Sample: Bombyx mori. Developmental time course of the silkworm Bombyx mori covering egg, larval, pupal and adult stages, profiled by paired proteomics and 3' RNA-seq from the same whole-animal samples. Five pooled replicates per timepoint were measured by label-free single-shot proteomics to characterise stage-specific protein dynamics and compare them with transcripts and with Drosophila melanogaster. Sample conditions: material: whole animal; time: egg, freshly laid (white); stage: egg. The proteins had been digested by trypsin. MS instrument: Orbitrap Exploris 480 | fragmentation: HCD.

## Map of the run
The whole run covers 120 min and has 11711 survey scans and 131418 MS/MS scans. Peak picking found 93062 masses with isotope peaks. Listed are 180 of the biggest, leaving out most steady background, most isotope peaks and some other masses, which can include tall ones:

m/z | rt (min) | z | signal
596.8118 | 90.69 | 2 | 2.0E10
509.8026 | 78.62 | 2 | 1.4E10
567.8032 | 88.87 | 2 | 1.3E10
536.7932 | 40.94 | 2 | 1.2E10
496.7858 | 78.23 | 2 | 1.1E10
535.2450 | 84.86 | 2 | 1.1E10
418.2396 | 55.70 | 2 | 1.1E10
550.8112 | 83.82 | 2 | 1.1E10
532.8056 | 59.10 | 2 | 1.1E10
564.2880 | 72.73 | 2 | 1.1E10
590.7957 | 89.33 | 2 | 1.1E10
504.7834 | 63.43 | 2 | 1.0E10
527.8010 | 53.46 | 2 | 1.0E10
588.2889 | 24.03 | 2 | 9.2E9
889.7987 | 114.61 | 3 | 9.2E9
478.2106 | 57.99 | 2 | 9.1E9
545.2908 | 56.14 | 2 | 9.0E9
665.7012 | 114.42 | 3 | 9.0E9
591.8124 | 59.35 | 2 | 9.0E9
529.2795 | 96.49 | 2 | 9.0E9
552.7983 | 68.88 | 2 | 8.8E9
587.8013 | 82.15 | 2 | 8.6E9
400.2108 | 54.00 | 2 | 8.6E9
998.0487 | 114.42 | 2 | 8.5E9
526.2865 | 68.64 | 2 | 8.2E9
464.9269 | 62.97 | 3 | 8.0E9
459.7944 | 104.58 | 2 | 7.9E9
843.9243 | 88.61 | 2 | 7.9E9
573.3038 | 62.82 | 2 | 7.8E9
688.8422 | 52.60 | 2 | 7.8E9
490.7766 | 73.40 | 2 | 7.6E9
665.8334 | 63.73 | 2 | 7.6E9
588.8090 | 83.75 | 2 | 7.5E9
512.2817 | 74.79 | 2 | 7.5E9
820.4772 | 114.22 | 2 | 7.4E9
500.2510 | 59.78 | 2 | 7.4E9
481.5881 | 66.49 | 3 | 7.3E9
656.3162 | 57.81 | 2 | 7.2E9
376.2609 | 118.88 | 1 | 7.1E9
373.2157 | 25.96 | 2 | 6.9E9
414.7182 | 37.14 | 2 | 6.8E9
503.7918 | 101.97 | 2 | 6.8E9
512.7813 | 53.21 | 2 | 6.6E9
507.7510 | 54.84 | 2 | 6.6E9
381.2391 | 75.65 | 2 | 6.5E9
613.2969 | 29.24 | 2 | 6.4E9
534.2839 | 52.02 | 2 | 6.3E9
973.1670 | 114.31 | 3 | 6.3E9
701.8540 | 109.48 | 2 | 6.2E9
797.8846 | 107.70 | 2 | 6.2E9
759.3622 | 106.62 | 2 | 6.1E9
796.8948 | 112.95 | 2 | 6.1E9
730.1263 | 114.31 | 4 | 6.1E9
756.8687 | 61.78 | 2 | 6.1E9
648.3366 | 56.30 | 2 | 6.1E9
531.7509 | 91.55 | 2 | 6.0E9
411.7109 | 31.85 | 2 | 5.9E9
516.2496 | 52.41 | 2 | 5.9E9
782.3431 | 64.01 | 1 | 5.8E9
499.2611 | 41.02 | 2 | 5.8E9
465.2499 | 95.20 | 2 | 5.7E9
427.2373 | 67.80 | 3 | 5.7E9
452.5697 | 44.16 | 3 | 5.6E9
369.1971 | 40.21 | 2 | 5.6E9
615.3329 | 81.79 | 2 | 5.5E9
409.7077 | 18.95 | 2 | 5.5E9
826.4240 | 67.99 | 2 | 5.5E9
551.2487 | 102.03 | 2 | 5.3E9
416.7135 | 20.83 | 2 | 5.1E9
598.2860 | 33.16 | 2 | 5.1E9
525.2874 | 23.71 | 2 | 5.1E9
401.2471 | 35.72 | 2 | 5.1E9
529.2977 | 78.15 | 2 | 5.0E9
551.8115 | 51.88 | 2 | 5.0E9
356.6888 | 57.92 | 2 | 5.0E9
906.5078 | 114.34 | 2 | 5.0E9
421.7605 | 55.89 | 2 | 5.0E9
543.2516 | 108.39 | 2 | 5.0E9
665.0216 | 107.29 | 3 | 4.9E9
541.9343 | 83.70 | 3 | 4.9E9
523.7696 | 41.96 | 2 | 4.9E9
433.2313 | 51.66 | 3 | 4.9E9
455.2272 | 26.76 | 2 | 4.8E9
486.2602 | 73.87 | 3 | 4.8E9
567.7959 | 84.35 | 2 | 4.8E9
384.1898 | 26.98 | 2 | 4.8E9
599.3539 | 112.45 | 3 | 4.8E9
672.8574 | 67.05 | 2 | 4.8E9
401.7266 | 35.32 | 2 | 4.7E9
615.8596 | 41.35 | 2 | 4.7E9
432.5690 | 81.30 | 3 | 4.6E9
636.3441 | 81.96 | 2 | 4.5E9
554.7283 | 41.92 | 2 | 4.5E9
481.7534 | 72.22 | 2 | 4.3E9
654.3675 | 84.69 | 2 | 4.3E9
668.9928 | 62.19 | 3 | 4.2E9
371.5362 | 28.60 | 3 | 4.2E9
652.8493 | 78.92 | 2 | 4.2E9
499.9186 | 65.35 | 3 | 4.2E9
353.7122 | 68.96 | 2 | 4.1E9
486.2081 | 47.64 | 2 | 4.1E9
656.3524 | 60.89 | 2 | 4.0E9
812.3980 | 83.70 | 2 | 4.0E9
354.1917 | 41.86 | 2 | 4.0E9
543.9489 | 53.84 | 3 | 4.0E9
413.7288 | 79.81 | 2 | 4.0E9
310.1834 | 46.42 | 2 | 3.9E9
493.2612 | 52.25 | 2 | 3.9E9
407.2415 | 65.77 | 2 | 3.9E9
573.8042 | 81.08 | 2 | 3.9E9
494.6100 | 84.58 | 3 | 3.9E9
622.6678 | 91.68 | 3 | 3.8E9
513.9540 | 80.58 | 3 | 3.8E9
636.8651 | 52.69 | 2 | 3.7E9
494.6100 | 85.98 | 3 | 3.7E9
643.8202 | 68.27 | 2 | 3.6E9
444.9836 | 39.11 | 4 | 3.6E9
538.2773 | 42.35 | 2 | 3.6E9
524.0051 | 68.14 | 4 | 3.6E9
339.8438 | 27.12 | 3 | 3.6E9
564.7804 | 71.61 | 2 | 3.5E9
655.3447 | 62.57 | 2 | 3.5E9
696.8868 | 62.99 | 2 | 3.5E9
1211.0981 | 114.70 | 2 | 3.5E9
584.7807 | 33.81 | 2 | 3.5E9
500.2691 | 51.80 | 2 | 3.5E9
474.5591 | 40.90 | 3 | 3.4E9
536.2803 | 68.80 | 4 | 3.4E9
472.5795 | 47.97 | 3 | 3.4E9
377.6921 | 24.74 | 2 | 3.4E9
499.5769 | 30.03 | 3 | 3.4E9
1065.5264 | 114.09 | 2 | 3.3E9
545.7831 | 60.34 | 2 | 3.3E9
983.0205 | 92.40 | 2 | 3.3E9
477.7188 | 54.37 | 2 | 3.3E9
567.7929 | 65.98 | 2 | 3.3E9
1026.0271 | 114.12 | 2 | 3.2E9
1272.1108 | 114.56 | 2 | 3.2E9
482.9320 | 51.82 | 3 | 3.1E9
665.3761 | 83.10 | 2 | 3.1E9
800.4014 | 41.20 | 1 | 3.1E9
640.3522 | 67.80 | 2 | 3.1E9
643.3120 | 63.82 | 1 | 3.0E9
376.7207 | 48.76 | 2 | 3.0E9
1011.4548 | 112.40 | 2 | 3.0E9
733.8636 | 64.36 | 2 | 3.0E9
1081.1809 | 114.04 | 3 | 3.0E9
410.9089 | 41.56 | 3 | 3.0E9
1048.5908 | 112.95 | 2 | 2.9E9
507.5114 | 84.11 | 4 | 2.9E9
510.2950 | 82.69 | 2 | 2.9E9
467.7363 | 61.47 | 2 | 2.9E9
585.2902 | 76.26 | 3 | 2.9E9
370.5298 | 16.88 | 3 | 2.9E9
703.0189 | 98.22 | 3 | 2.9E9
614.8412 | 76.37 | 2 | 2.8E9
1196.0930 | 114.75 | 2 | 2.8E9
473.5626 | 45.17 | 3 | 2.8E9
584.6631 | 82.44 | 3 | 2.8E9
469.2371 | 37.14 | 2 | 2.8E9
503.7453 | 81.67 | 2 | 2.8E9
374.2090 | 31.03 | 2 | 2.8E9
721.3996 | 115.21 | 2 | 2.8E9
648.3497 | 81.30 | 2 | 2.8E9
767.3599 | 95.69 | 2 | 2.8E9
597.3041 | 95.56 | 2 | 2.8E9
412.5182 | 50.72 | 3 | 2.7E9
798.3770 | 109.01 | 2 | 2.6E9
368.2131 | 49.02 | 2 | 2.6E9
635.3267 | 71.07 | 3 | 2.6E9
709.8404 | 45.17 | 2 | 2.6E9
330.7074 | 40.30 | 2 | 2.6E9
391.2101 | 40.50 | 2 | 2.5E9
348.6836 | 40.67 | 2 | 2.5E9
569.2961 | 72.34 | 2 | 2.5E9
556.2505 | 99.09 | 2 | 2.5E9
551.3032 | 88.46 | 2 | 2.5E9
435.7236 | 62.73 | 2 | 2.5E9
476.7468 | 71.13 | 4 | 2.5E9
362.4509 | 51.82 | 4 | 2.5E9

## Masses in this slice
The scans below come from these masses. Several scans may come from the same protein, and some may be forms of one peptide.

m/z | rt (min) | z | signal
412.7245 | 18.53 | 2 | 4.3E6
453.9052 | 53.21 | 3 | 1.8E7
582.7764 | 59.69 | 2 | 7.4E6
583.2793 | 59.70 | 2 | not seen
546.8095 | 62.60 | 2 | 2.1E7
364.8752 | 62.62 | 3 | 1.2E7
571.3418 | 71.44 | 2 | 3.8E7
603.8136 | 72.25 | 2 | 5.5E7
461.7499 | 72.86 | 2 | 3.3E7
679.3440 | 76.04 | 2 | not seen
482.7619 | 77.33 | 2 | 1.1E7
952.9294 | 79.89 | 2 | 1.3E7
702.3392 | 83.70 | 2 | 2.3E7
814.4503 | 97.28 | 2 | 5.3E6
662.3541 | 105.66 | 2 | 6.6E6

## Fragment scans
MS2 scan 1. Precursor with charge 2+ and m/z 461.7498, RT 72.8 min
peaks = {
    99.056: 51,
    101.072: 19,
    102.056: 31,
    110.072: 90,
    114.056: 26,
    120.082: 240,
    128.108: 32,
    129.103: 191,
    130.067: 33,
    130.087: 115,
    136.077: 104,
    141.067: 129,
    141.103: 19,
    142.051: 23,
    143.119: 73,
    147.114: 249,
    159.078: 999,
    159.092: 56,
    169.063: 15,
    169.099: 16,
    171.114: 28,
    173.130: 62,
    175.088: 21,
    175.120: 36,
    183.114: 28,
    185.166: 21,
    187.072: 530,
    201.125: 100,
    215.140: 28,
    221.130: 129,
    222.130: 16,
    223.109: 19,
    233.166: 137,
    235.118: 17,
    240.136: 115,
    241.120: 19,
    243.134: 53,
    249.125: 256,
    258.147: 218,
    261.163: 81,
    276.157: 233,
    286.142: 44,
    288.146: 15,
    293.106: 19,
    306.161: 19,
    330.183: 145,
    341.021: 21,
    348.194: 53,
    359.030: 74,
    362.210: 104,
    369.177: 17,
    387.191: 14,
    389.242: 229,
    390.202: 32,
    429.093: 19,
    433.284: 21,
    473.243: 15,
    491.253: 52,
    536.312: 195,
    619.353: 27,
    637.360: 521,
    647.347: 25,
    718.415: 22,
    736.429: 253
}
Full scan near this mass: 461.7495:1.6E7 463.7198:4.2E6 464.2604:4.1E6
Ion assignments: 102.056 imm. E; 120.082 imm. F; 129.103 y1-H2O; 130.087 y1-NH3; 143.119 internal AV-CO; 147.114 y1; 159.078 a2; 169.063 b2-H2O; 171.114 internal AV; 173.130 internal VT-CO; 183.114 internal VT-H2O; 187.072 b2; 201.125 internal VT; 215.140 internal LE-CO; 221.130 internal TF-CO; 233.166 internal FL-CO; 243.134 internal LE; 249.125 internal TF; 258.147 a3; 261.163 internal FL; 276.157 y2; 286.142 b3; 330.183 internal VTF-H2O; 348.194 internal VTF; 362.210 internal TFL; 369.177 b4-H2O; 387.191 b4; 389.242 y3; 390.202 internal FLE; 491.253 internal TFLE; 536.312 y4; 619.353 y5-H2O; 637.360 y5; 647.347 b6; 718.415 y6-H2O; 736.429 y6
Proposed sequence: DAVTFLEK, probability 99%
Source protein: 26S proteasome non-ATPase regulatory subunit 13 (693113, Q2F5J1)

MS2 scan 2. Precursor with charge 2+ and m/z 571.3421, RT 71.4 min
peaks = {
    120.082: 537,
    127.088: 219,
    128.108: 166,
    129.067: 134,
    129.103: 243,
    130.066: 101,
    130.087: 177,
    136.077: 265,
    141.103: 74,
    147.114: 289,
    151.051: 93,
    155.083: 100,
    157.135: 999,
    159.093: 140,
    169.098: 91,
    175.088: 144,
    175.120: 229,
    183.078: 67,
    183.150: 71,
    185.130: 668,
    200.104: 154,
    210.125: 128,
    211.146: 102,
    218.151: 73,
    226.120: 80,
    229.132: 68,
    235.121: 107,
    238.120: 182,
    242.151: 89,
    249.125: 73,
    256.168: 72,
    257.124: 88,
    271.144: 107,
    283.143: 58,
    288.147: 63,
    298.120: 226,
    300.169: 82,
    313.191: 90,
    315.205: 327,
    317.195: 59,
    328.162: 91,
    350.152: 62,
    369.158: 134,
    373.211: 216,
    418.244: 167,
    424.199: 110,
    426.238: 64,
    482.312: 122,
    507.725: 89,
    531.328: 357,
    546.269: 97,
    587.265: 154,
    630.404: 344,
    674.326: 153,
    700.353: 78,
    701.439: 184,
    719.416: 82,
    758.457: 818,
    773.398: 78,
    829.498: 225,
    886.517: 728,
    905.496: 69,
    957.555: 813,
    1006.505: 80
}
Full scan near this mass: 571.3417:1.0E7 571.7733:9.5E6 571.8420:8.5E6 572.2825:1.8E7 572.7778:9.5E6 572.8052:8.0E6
Ion assignments: 129.067 internal AG; 157.135 a2; 175.120 y1; 185.130 b2; 200.104 internal AGA; 229.132 y2-NH3; 242.151 internal LAG; 256.168 b3; 257.124 internal AGAG; 300.169 y3-NH3; 313.191 b4; 317.195 y3; 418.244 y4; 531.328 y5; 630.404 y6; 701.439 y7; 758.457 y8; 829.498 y9; 886.517 y10; 957.555 y11
Proposed sequence: ALAGAGAVLTAAR, probability 99%
Source protein: 26S proteasome non-ATPase regulatory subunit 13 (693113, Q2F5J1)

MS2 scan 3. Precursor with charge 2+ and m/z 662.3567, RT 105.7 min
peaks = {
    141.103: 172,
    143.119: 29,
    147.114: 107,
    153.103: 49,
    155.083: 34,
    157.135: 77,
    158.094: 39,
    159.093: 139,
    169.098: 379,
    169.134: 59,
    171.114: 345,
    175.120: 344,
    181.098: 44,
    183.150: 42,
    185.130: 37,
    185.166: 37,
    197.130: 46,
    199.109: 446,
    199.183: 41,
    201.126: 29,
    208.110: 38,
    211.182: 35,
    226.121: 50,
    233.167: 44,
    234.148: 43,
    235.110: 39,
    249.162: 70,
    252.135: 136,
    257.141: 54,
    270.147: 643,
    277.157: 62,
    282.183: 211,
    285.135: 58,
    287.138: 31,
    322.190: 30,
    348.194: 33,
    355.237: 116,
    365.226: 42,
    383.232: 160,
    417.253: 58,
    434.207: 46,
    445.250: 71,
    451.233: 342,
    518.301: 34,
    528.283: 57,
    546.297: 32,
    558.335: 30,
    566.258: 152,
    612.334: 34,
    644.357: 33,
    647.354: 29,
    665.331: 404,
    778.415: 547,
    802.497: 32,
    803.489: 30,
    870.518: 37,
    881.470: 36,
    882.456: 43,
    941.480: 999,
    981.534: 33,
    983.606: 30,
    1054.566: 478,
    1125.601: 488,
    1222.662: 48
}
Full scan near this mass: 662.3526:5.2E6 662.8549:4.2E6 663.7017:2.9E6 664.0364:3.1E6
Ion assignments: 141.103 internal PA-CO; 157.135 internal AL-CO; 158.094 y1-NH3; 169.098 internal PA; 171.114 a2; 175.120 y1; 181.098 b2-H2O; 185.130 internal AL; 199.109 b2; 249.162 internal LY-CO; 252.135 b3-H2O; 270.147 b3; 277.157 internal LY; 282.183 internal PAL; 287.138 y2-NH3; 348.194 internal ALY; 355.237 a4; 383.232 b4; 434.207 y3-NH3; 445.250 internal PALY; 451.233 y3; 518.301 a5; 528.283 b5-H2O; 546.297 b5; 558.335 internal PALYL; 566.258 y4; 665.331 y5; 778.415 y6; 941.480 y7; 1054.566 y8; 1125.601 y9; 1222.662 y10
Proposed sequence: TPALYLVDFER, probability 99%
Source protein: non-specific serine/threonine protein kinase (101746343, A0A8R2M3Q8)

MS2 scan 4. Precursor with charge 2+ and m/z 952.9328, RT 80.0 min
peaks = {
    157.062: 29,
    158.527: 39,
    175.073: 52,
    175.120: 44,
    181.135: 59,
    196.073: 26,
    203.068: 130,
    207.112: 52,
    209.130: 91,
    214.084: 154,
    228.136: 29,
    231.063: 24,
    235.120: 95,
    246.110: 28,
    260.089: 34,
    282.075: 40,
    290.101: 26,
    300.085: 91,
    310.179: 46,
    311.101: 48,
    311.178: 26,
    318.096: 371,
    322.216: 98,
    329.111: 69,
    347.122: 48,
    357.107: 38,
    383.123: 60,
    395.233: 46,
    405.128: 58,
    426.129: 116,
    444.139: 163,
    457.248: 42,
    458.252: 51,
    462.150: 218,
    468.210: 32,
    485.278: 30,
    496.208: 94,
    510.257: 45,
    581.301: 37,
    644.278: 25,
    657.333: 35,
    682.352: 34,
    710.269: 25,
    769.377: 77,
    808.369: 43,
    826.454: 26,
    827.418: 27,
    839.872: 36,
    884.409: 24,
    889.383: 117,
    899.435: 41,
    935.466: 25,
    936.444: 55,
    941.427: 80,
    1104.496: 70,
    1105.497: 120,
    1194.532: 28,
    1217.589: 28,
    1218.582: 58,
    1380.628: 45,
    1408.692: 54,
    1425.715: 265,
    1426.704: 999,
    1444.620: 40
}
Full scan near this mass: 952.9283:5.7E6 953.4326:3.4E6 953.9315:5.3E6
Ion assignments: nothing assigned
Proposed sequence: unidentified

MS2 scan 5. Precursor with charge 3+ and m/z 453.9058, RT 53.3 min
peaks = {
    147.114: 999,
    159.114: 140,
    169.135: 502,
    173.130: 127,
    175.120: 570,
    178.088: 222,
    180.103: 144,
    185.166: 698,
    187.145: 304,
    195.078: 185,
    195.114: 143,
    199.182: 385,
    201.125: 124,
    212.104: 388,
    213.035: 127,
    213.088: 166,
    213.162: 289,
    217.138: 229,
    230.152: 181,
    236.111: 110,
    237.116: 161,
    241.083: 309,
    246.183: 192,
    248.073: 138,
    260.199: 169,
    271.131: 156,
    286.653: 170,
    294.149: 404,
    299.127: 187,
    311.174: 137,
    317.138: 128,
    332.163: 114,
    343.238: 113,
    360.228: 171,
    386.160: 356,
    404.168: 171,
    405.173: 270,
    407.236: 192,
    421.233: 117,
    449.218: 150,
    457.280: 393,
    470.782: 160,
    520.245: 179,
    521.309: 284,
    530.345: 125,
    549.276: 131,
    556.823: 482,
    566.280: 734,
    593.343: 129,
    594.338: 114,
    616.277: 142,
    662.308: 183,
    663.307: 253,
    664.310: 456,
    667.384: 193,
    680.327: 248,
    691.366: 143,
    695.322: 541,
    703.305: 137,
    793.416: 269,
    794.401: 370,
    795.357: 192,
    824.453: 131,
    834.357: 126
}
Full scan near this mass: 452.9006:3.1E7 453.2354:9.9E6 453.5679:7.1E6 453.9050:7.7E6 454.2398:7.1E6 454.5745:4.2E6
Ion assignments: 175.120 y1; 248.073 b2; 470.782 y7^2+; 521.309 y8^2+; 556.823 y9^2+; 824.453 y6-NH3
Proposed sequence: SC(cam)ATVQWVRPR, probability 90%
Source protein: 26S proteasome non-ATPase regulatory subunit 13 (693113, Q2F5J1)

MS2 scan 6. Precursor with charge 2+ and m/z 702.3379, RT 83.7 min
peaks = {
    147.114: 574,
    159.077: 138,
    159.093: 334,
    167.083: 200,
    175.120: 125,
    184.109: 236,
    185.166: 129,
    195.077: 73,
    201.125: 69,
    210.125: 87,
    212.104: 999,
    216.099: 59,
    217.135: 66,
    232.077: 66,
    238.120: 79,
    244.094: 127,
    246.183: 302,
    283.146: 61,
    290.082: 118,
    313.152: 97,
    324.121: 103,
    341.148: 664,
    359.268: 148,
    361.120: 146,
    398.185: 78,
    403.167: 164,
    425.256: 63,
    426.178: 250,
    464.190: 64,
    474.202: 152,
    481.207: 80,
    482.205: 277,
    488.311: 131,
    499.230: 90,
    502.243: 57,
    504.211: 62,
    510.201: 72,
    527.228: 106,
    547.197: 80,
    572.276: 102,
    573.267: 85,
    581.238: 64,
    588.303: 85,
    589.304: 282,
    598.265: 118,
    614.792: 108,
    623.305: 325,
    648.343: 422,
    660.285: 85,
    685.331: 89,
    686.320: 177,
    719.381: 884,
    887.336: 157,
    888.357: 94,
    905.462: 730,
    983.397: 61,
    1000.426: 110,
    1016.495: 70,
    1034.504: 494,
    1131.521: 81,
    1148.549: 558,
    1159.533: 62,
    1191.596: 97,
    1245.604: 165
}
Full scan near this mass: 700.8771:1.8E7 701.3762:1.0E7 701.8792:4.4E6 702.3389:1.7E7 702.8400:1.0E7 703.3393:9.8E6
Ion assignments: 147.114 y1; 159.077 b2; 159.093 imm. W; 184.109 internal PN-CO; 212.104 internal PN; 216.099 internal NE-CO; 232.077 internal AC(cam); 238.120 b3-H2O; 244.094 internal NE; 246.183 y2; 290.082 internal C(cam)E; 313.152 internal TPN; 341.148 internal PNE; 359.268 y3; 361.120 internal AC(cam)E; 403.167 internal C(cam)EL; 474.202 internal AC(cam)EL; 481.207 b5-H2O; 488.311 y4; 527.228 internal PNEW; 547.197 internal EWAC(cam); 598.265 internal PNEWA; 614.792 y10-NH3^2+; 623.305 y10^2+; 648.343 y5; 719.381 y6; 905.462 y7; 1016.495 y8-H2O; 1034.504 y8; 1131.521 y9-NH3; 1148.549 y9; 1245.604 y10
Proposed sequence: GTPNEWAC(cam)ELVK, probability 99%
Source protein: 26S proteasome non-ATPase regulatory subunit 13 (693113, Q2F5J1)

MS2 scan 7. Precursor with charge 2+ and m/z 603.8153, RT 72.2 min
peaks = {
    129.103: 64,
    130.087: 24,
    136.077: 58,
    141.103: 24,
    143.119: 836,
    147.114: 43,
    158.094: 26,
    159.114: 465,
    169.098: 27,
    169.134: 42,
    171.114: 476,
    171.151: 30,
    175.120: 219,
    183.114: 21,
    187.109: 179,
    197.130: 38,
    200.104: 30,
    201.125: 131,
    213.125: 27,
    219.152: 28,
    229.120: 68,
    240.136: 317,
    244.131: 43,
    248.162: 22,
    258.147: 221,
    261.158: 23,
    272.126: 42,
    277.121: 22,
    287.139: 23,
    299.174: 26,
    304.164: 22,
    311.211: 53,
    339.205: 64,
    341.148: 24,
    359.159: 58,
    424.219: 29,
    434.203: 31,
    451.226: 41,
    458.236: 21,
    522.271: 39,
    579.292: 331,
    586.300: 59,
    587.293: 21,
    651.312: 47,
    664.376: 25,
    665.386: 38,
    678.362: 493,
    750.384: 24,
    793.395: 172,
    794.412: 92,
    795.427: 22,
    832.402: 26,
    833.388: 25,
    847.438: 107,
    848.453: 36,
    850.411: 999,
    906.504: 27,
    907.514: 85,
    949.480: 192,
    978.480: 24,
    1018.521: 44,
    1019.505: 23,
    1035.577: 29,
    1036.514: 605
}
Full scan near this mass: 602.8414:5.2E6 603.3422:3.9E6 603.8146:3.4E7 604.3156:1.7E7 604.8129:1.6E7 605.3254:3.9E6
Ion assignments: 143.119 a2; 158.094 y1-NH3; 159.114 internal VS-CO; 169.098 internal VS-H2O; 171.114 b2; 175.120 y1; 187.109 internal VS; 240.136 b3-H2O; 244.131 internal SVG; 258.147 b3; 272.126 internal VGD; 277.121 internal FE; 287.139 y2-NH3; 304.164 y2; 339.205 b4-H2O; 359.159 internal SVGD; 434.203 y3-NH3; 522.271 y4; 579.292 y5; 678.362 y6; 793.395 y7; 832.402 y8-H2O; 833.388 y8-NH3; 850.411 y8; 949.480 y9; 1036.514 y10
Proposed sequence: AVSVGDVGAFER, probability 99%
Source protein: 26S proteasome non-ATPase regulatory subunit 13 (693113, Q2F5J1)

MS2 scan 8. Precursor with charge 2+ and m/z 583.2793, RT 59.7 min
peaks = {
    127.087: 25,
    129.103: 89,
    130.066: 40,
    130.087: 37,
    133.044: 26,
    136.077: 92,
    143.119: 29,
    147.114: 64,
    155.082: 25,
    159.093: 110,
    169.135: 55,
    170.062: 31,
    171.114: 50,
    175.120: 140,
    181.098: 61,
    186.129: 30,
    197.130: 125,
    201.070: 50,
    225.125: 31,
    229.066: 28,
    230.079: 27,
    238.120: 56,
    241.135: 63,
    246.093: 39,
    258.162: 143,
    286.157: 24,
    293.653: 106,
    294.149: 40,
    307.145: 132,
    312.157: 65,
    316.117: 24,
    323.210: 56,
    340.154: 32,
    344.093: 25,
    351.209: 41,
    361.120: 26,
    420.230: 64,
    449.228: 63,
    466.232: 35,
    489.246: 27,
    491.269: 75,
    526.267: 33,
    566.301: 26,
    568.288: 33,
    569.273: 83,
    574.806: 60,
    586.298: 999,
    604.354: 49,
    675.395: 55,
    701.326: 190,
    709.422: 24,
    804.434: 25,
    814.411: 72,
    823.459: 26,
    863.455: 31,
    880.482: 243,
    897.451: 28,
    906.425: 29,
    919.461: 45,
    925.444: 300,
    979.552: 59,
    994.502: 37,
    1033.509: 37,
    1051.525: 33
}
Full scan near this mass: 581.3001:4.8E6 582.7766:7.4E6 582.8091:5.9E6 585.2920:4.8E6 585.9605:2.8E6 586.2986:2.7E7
Ion assignments: 129.103 y1-H2O; 130.087 y1-NH3; 133.044 imm. C(cam); 147.114 y1; 229.066 b2-NH3; 246.093 b2; 307.145 y2; 344.093 b3-NH3; 361.120 b3; 420.230 y3; 491.269 y4; 604.354 y5; 675.395 y6; 804.434 y7; 919.461 y8; 1033.509 y9
Proposed sequence: MNDEALALC(cam)K picked at isotope +1, probability 90%
Source protein: 26S proteasome non-ATPase regulatory subunit 13 (693113, Q2F5J1)

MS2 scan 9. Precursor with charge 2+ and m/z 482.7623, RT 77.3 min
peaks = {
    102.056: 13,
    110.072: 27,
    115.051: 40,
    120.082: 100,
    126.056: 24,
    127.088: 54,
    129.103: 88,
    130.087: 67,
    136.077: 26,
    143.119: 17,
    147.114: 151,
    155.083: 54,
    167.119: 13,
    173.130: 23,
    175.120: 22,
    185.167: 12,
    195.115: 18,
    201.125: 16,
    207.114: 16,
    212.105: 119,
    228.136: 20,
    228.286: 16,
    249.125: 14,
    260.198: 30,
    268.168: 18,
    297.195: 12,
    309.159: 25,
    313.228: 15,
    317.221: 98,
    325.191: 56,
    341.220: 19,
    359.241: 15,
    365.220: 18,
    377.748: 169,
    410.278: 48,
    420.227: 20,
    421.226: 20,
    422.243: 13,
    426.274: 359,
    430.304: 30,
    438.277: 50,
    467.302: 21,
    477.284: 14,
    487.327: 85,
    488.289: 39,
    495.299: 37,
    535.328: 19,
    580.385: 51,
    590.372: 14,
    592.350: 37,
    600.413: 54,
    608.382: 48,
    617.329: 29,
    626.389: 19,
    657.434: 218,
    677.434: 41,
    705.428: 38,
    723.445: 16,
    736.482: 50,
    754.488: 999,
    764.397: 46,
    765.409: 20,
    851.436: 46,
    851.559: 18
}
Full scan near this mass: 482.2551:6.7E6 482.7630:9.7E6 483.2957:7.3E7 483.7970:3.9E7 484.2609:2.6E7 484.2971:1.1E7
Ion assignments: 102.056 imm. E; 120.082 imm. F; 173.130 a2; 175.120 y1; 201.125 b2; 359.241 y3; 488.289 y4; 617.329 y5; 764.397 y6; 851.436 y7
Proposed sequence: LSFEEIAR, probability 90%
Source protein: 26S proteasome non-ATPase regulatory subunit 13 (693113, Q2F5J1)
Probable second peptide in the scan: GGPPGLGIGLK, 2+, precursor 483.30. Ions: 115.051 b2; 147.114 y1; 212.105 b3; 260.198 y2; 309.159 b4; 317.221 y3; 430.304 y4; 487.327 y5; 600.413 y6; 657.434 y7; 754.488 y8

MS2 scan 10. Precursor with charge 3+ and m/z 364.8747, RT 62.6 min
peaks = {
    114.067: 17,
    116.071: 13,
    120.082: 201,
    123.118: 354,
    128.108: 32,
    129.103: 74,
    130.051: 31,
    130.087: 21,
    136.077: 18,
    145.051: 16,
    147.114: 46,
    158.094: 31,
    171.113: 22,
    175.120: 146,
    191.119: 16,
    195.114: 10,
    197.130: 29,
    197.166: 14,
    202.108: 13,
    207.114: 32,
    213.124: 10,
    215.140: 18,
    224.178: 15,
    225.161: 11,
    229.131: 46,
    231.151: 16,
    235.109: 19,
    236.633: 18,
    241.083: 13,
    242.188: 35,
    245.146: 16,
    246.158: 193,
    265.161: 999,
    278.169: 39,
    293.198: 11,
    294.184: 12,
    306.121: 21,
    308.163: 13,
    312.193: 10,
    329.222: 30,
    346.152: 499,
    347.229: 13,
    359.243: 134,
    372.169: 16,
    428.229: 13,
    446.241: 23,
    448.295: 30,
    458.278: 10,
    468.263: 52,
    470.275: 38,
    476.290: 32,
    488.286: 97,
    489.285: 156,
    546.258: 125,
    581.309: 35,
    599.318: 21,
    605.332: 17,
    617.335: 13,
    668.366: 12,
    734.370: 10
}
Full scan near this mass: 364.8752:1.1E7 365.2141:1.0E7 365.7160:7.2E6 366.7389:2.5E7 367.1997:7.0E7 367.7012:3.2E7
Relative to scan 9, this peptide measures about 128.09 Da heavier. Shared peaks include scan 9's y1, y3, y4 and y5. Moved by the same mass: scan 9's b2 to 329.222 (b3 here).
Ion assignments: 120.082 imm. F; 158.094 y1-NH3; 175.120 y1; 224.178 b2-H2O; 225.161 b2-NH3; 229.131 y2-NH3; 242.188 b2; 246.158 y2; 312.193 b3-NH3; 329.222 b3; 359.243 y3; 448.295 a4; 458.278 b4-H2O; 470.275 y4-H2O; 476.290 b4; 488.286 y4; 599.318 y5-H2O; 605.332 b5; 617.335 y5; 734.370 b6
Proposed sequence: KLSFEEIAR, probability 99%
Source protein: 26S proteasome non-ATPase regulatory subunit 13 (693113, Q2F5J1)

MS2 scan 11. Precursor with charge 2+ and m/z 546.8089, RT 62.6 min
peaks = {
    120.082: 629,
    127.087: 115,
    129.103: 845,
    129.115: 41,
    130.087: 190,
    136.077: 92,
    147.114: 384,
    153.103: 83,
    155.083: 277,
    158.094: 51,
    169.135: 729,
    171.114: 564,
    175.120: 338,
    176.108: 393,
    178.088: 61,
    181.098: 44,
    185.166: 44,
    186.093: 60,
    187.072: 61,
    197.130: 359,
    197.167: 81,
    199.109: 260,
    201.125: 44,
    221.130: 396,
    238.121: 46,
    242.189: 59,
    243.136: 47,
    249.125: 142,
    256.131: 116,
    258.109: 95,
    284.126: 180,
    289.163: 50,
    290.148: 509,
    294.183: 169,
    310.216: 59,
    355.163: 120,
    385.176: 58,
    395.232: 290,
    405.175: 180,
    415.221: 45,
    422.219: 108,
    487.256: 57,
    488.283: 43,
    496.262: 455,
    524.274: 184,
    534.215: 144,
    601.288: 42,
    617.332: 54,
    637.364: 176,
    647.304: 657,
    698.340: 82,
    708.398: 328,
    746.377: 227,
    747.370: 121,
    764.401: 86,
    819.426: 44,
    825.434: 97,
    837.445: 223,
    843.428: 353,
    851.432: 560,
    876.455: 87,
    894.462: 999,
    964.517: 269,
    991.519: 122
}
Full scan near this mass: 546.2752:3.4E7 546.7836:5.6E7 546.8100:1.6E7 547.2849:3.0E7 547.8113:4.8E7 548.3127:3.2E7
The same neutral mass as scan 10, at another charge and at about the same time. Shared peaks include that scan's b2, y1, y4 and y5.
Ion assignments: 120.082 imm. F; 129.115 imm. R; 158.094 y1-NH3; 175.120 y1; 242.189 b2; 488.283 y4; 617.332 y5; 747.370 y6-NH3; 764.401 y6; 851.432 y7; 964.517 y8
Proposed sequence: KLSFEEIAR, probability 99%
Source protein: 26S proteasome non-ATPase regulatory subunit 13 (693113, Q2F5J1)
Probable second peptide in the scan: TPGEALETFK, 2+, precursor 546.78. Ions: 147.114 y1; 199.109 b2; 256.131 b3; 294.183 y2; 385.176 b4; 395.232 y3; 524.274 y4; 637.364 y5; 698.340 b7; 708.398 y6; 837.445 y7; 894.462 y8; 991.519 y9

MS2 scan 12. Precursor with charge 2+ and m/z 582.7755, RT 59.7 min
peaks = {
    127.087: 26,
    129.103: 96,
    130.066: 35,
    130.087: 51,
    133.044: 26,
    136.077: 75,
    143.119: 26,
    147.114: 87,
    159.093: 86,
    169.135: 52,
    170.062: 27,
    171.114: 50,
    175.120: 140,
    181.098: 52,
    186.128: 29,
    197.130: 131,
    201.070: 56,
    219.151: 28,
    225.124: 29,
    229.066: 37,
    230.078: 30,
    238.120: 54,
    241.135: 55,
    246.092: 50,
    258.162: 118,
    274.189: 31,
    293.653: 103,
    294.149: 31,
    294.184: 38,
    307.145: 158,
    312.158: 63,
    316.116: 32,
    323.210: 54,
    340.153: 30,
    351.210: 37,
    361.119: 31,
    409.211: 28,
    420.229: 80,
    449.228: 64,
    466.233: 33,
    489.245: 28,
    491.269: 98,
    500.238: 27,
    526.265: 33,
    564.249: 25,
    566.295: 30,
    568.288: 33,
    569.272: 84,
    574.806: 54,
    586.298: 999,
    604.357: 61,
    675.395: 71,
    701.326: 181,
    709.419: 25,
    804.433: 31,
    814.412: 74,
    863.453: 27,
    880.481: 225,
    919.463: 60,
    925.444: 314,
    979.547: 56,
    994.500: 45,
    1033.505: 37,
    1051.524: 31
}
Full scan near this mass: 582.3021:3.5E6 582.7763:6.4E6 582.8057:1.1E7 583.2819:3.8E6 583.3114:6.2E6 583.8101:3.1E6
Ion assignments: 129.103 y1-H2O; 130.087 y1-NH3; 133.044 imm. C(cam); 147.114 y1; 229.066 b2-NH3; 246.092 b2; 307.145 y2; 361.119 b3; 420.229 y3; 491.269 y4; 604.357 y5; 675.395 y6; 804.433 y7; 919.463 y8; 1033.505 y9
Proposed sequence: MNDEALALC(cam)K, probability 99%
Source protein: 26S proteasome non-ATPase regulatory subunit 13 (693113, Q2F5J1)

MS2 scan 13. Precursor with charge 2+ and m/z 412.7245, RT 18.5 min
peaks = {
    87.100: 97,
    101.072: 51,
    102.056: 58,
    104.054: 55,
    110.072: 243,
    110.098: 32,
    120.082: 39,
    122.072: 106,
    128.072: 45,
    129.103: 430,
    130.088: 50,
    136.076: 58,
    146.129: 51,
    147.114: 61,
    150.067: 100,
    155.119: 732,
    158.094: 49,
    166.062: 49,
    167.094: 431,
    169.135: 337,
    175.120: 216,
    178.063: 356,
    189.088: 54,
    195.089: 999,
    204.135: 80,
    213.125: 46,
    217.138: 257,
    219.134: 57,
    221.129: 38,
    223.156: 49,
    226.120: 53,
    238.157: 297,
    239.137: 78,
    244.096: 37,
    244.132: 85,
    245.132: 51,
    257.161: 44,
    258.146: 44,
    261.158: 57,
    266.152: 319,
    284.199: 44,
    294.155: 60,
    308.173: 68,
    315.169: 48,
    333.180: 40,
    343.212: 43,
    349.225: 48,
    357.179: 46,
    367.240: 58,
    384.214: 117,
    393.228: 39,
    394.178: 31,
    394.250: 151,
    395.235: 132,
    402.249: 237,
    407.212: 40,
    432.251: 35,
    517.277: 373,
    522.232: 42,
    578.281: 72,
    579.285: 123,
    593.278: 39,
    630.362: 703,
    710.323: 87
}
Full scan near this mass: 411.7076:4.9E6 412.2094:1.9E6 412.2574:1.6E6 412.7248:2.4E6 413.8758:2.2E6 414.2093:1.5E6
Ion assignments: 101.072 imm. Q; 110.072 imm. H; 158.094 y1-NH3; 167.094 a2; 175.120 y1; 195.089 b2; 257.161 y2-NH3; 308.173 b3; 357.179 internal IDQ; 384.214 y6^2+; 402.249 y3; 517.277 y4; 630.362 y5
Proposed sequence: GHIDQVR, probability 98%
Source protein: 26S proteasome non-ATPase regulatory subunit 13 (693113, Q2F5J1)

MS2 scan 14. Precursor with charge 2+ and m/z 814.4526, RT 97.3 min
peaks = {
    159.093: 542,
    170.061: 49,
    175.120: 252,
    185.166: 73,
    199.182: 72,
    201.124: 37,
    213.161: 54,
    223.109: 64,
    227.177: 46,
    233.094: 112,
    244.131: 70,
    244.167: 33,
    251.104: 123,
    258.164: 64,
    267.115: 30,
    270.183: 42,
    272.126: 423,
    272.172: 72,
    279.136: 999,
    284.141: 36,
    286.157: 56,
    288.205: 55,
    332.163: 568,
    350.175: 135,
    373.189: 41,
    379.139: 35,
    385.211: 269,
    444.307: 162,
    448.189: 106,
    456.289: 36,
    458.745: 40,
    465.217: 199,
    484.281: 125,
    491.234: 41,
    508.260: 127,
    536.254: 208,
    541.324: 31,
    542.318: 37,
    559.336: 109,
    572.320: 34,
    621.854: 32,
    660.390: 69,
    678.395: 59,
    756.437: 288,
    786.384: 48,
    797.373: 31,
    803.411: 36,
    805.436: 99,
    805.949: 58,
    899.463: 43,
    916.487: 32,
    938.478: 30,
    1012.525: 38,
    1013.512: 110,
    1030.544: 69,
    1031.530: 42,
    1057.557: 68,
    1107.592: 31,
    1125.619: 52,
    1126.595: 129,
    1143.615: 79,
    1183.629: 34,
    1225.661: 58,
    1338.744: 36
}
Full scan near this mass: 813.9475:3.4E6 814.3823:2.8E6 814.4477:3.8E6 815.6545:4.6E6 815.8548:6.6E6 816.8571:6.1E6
Ion assignments: nothing assigned
Proposed sequence: not identified
Seems to contain ions of: DGVLVINIEDDRIR, 2+, precursor 813.95. Ions: 175.120 y1; 272.126 b3; 288.205 y2; 385.211 b4; 444.307 y3; 916.487 y7; 1143.615 y9

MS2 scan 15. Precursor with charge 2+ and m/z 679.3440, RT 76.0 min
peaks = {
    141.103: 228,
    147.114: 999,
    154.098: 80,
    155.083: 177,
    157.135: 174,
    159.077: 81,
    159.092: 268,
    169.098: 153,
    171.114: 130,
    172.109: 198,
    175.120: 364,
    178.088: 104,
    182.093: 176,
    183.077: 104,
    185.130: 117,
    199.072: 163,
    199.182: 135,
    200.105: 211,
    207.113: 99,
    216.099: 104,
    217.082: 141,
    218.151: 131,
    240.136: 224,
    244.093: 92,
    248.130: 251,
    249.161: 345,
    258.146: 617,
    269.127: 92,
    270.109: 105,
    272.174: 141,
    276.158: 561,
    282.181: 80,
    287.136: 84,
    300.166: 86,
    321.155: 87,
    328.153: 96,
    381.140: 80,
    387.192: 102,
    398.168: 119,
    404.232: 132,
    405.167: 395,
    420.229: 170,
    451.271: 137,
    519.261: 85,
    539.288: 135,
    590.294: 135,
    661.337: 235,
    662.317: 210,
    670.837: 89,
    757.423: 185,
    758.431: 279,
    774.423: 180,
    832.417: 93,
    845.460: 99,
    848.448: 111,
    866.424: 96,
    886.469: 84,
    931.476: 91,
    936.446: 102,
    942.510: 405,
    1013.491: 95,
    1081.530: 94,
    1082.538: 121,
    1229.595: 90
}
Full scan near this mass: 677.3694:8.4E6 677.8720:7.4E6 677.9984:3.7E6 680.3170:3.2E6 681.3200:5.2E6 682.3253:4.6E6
Ion assignments: 147.114 y1; 159.092 imm. W; 172.109 a2; 182.093 b2-H2O; 183.077 b2-NH3; 200.105 b2; 218.151 y2; 269.127 b3-H2O; 270.109 b3-NH3; 282.181 internal PAL; 287.136 b3; 398.168 b4-H2O; 404.232 y3; 519.261 y4; 539.288 internal PALAAD; 590.294 y5; 661.337 y6; 670.837 p-NH3^2+; 774.423 y7; 845.460 y8; 936.446 b10-H2O; 942.510 y9
Proposed sequence: QASEPALAADWAK, probability 99%
Source protein: 26S proteasome non-ATPase regulatory subunit 13 (693113, Q2F5J1)

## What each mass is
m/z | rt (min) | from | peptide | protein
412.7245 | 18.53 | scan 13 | GHIDQVR | 26S proteasome non-ATPase regulatory subunit 13 (Q2F5J1)
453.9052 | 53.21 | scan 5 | SC(cam)ATVQWVRPR | 26S proteasome non-ATPase regulatory subunit 13 (Q2F5J1)
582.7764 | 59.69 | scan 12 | MNDEALALC(cam)K | 26S proteasome non-ATPase regulatory subunit 13 (Q2F5J1)
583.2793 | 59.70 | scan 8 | MNDEALALC(cam)K picked at isotope +1 | 26S proteasome non-ATPase regulatory subunit 13 (Q2F5J1)
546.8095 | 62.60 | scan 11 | KLSFEEIAR | 26S proteasome non-ATPase regulatory subunit 13 (Q2F5J1)
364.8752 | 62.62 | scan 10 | KLSFEEIAR | 26S proteasome non-ATPase regulatory subunit 13 (Q2F5J1)
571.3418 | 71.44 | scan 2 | ALAGAGAVLTAAR | 26S proteasome non-ATPase regulatory subunit 13 (Q2F5J1)
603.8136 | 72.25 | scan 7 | AVSVGDVGAFER | 26S proteasome non-ATPase regulatory subunit 13 (Q2F5J1)
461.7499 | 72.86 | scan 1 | DAVTFLEK | 26S proteasome non-ATPase regulatory subunit 13 (Q2F5J1)
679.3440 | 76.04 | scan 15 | QASEPALAADWAK | 26S proteasome non-ATPase regulatory subunit 13 (Q2F5J1)
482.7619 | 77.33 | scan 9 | LSFEEIAR | 26S proteasome non-ATPase regulatory subunit 13 (Q2F5J1)
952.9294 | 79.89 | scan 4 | not assigned | -
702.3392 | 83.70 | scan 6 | GTPNEWAC(cam)ELVK | 26S proteasome non-ATPase regulatory subunit 13 (Q2F5J1)
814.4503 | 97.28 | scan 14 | not assigned | -
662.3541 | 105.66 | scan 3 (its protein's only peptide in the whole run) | TPALYLVDFER | non-specific serine/threonine protein kinase (A0A8R2M3Q8) (rests on one peptide)

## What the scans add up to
- Scans 1, 2, 5, 6, 7, 8, 9, 10, 11, 12, 13 and 15: 10 peptides of 26S proteasome non-ATPase regulatory subunit 13 (693113, Q2F5J1). These scans cover residues 19-31, 99-106, 113-122, 236-259, 298-306 and 330-360 of its 385 residues.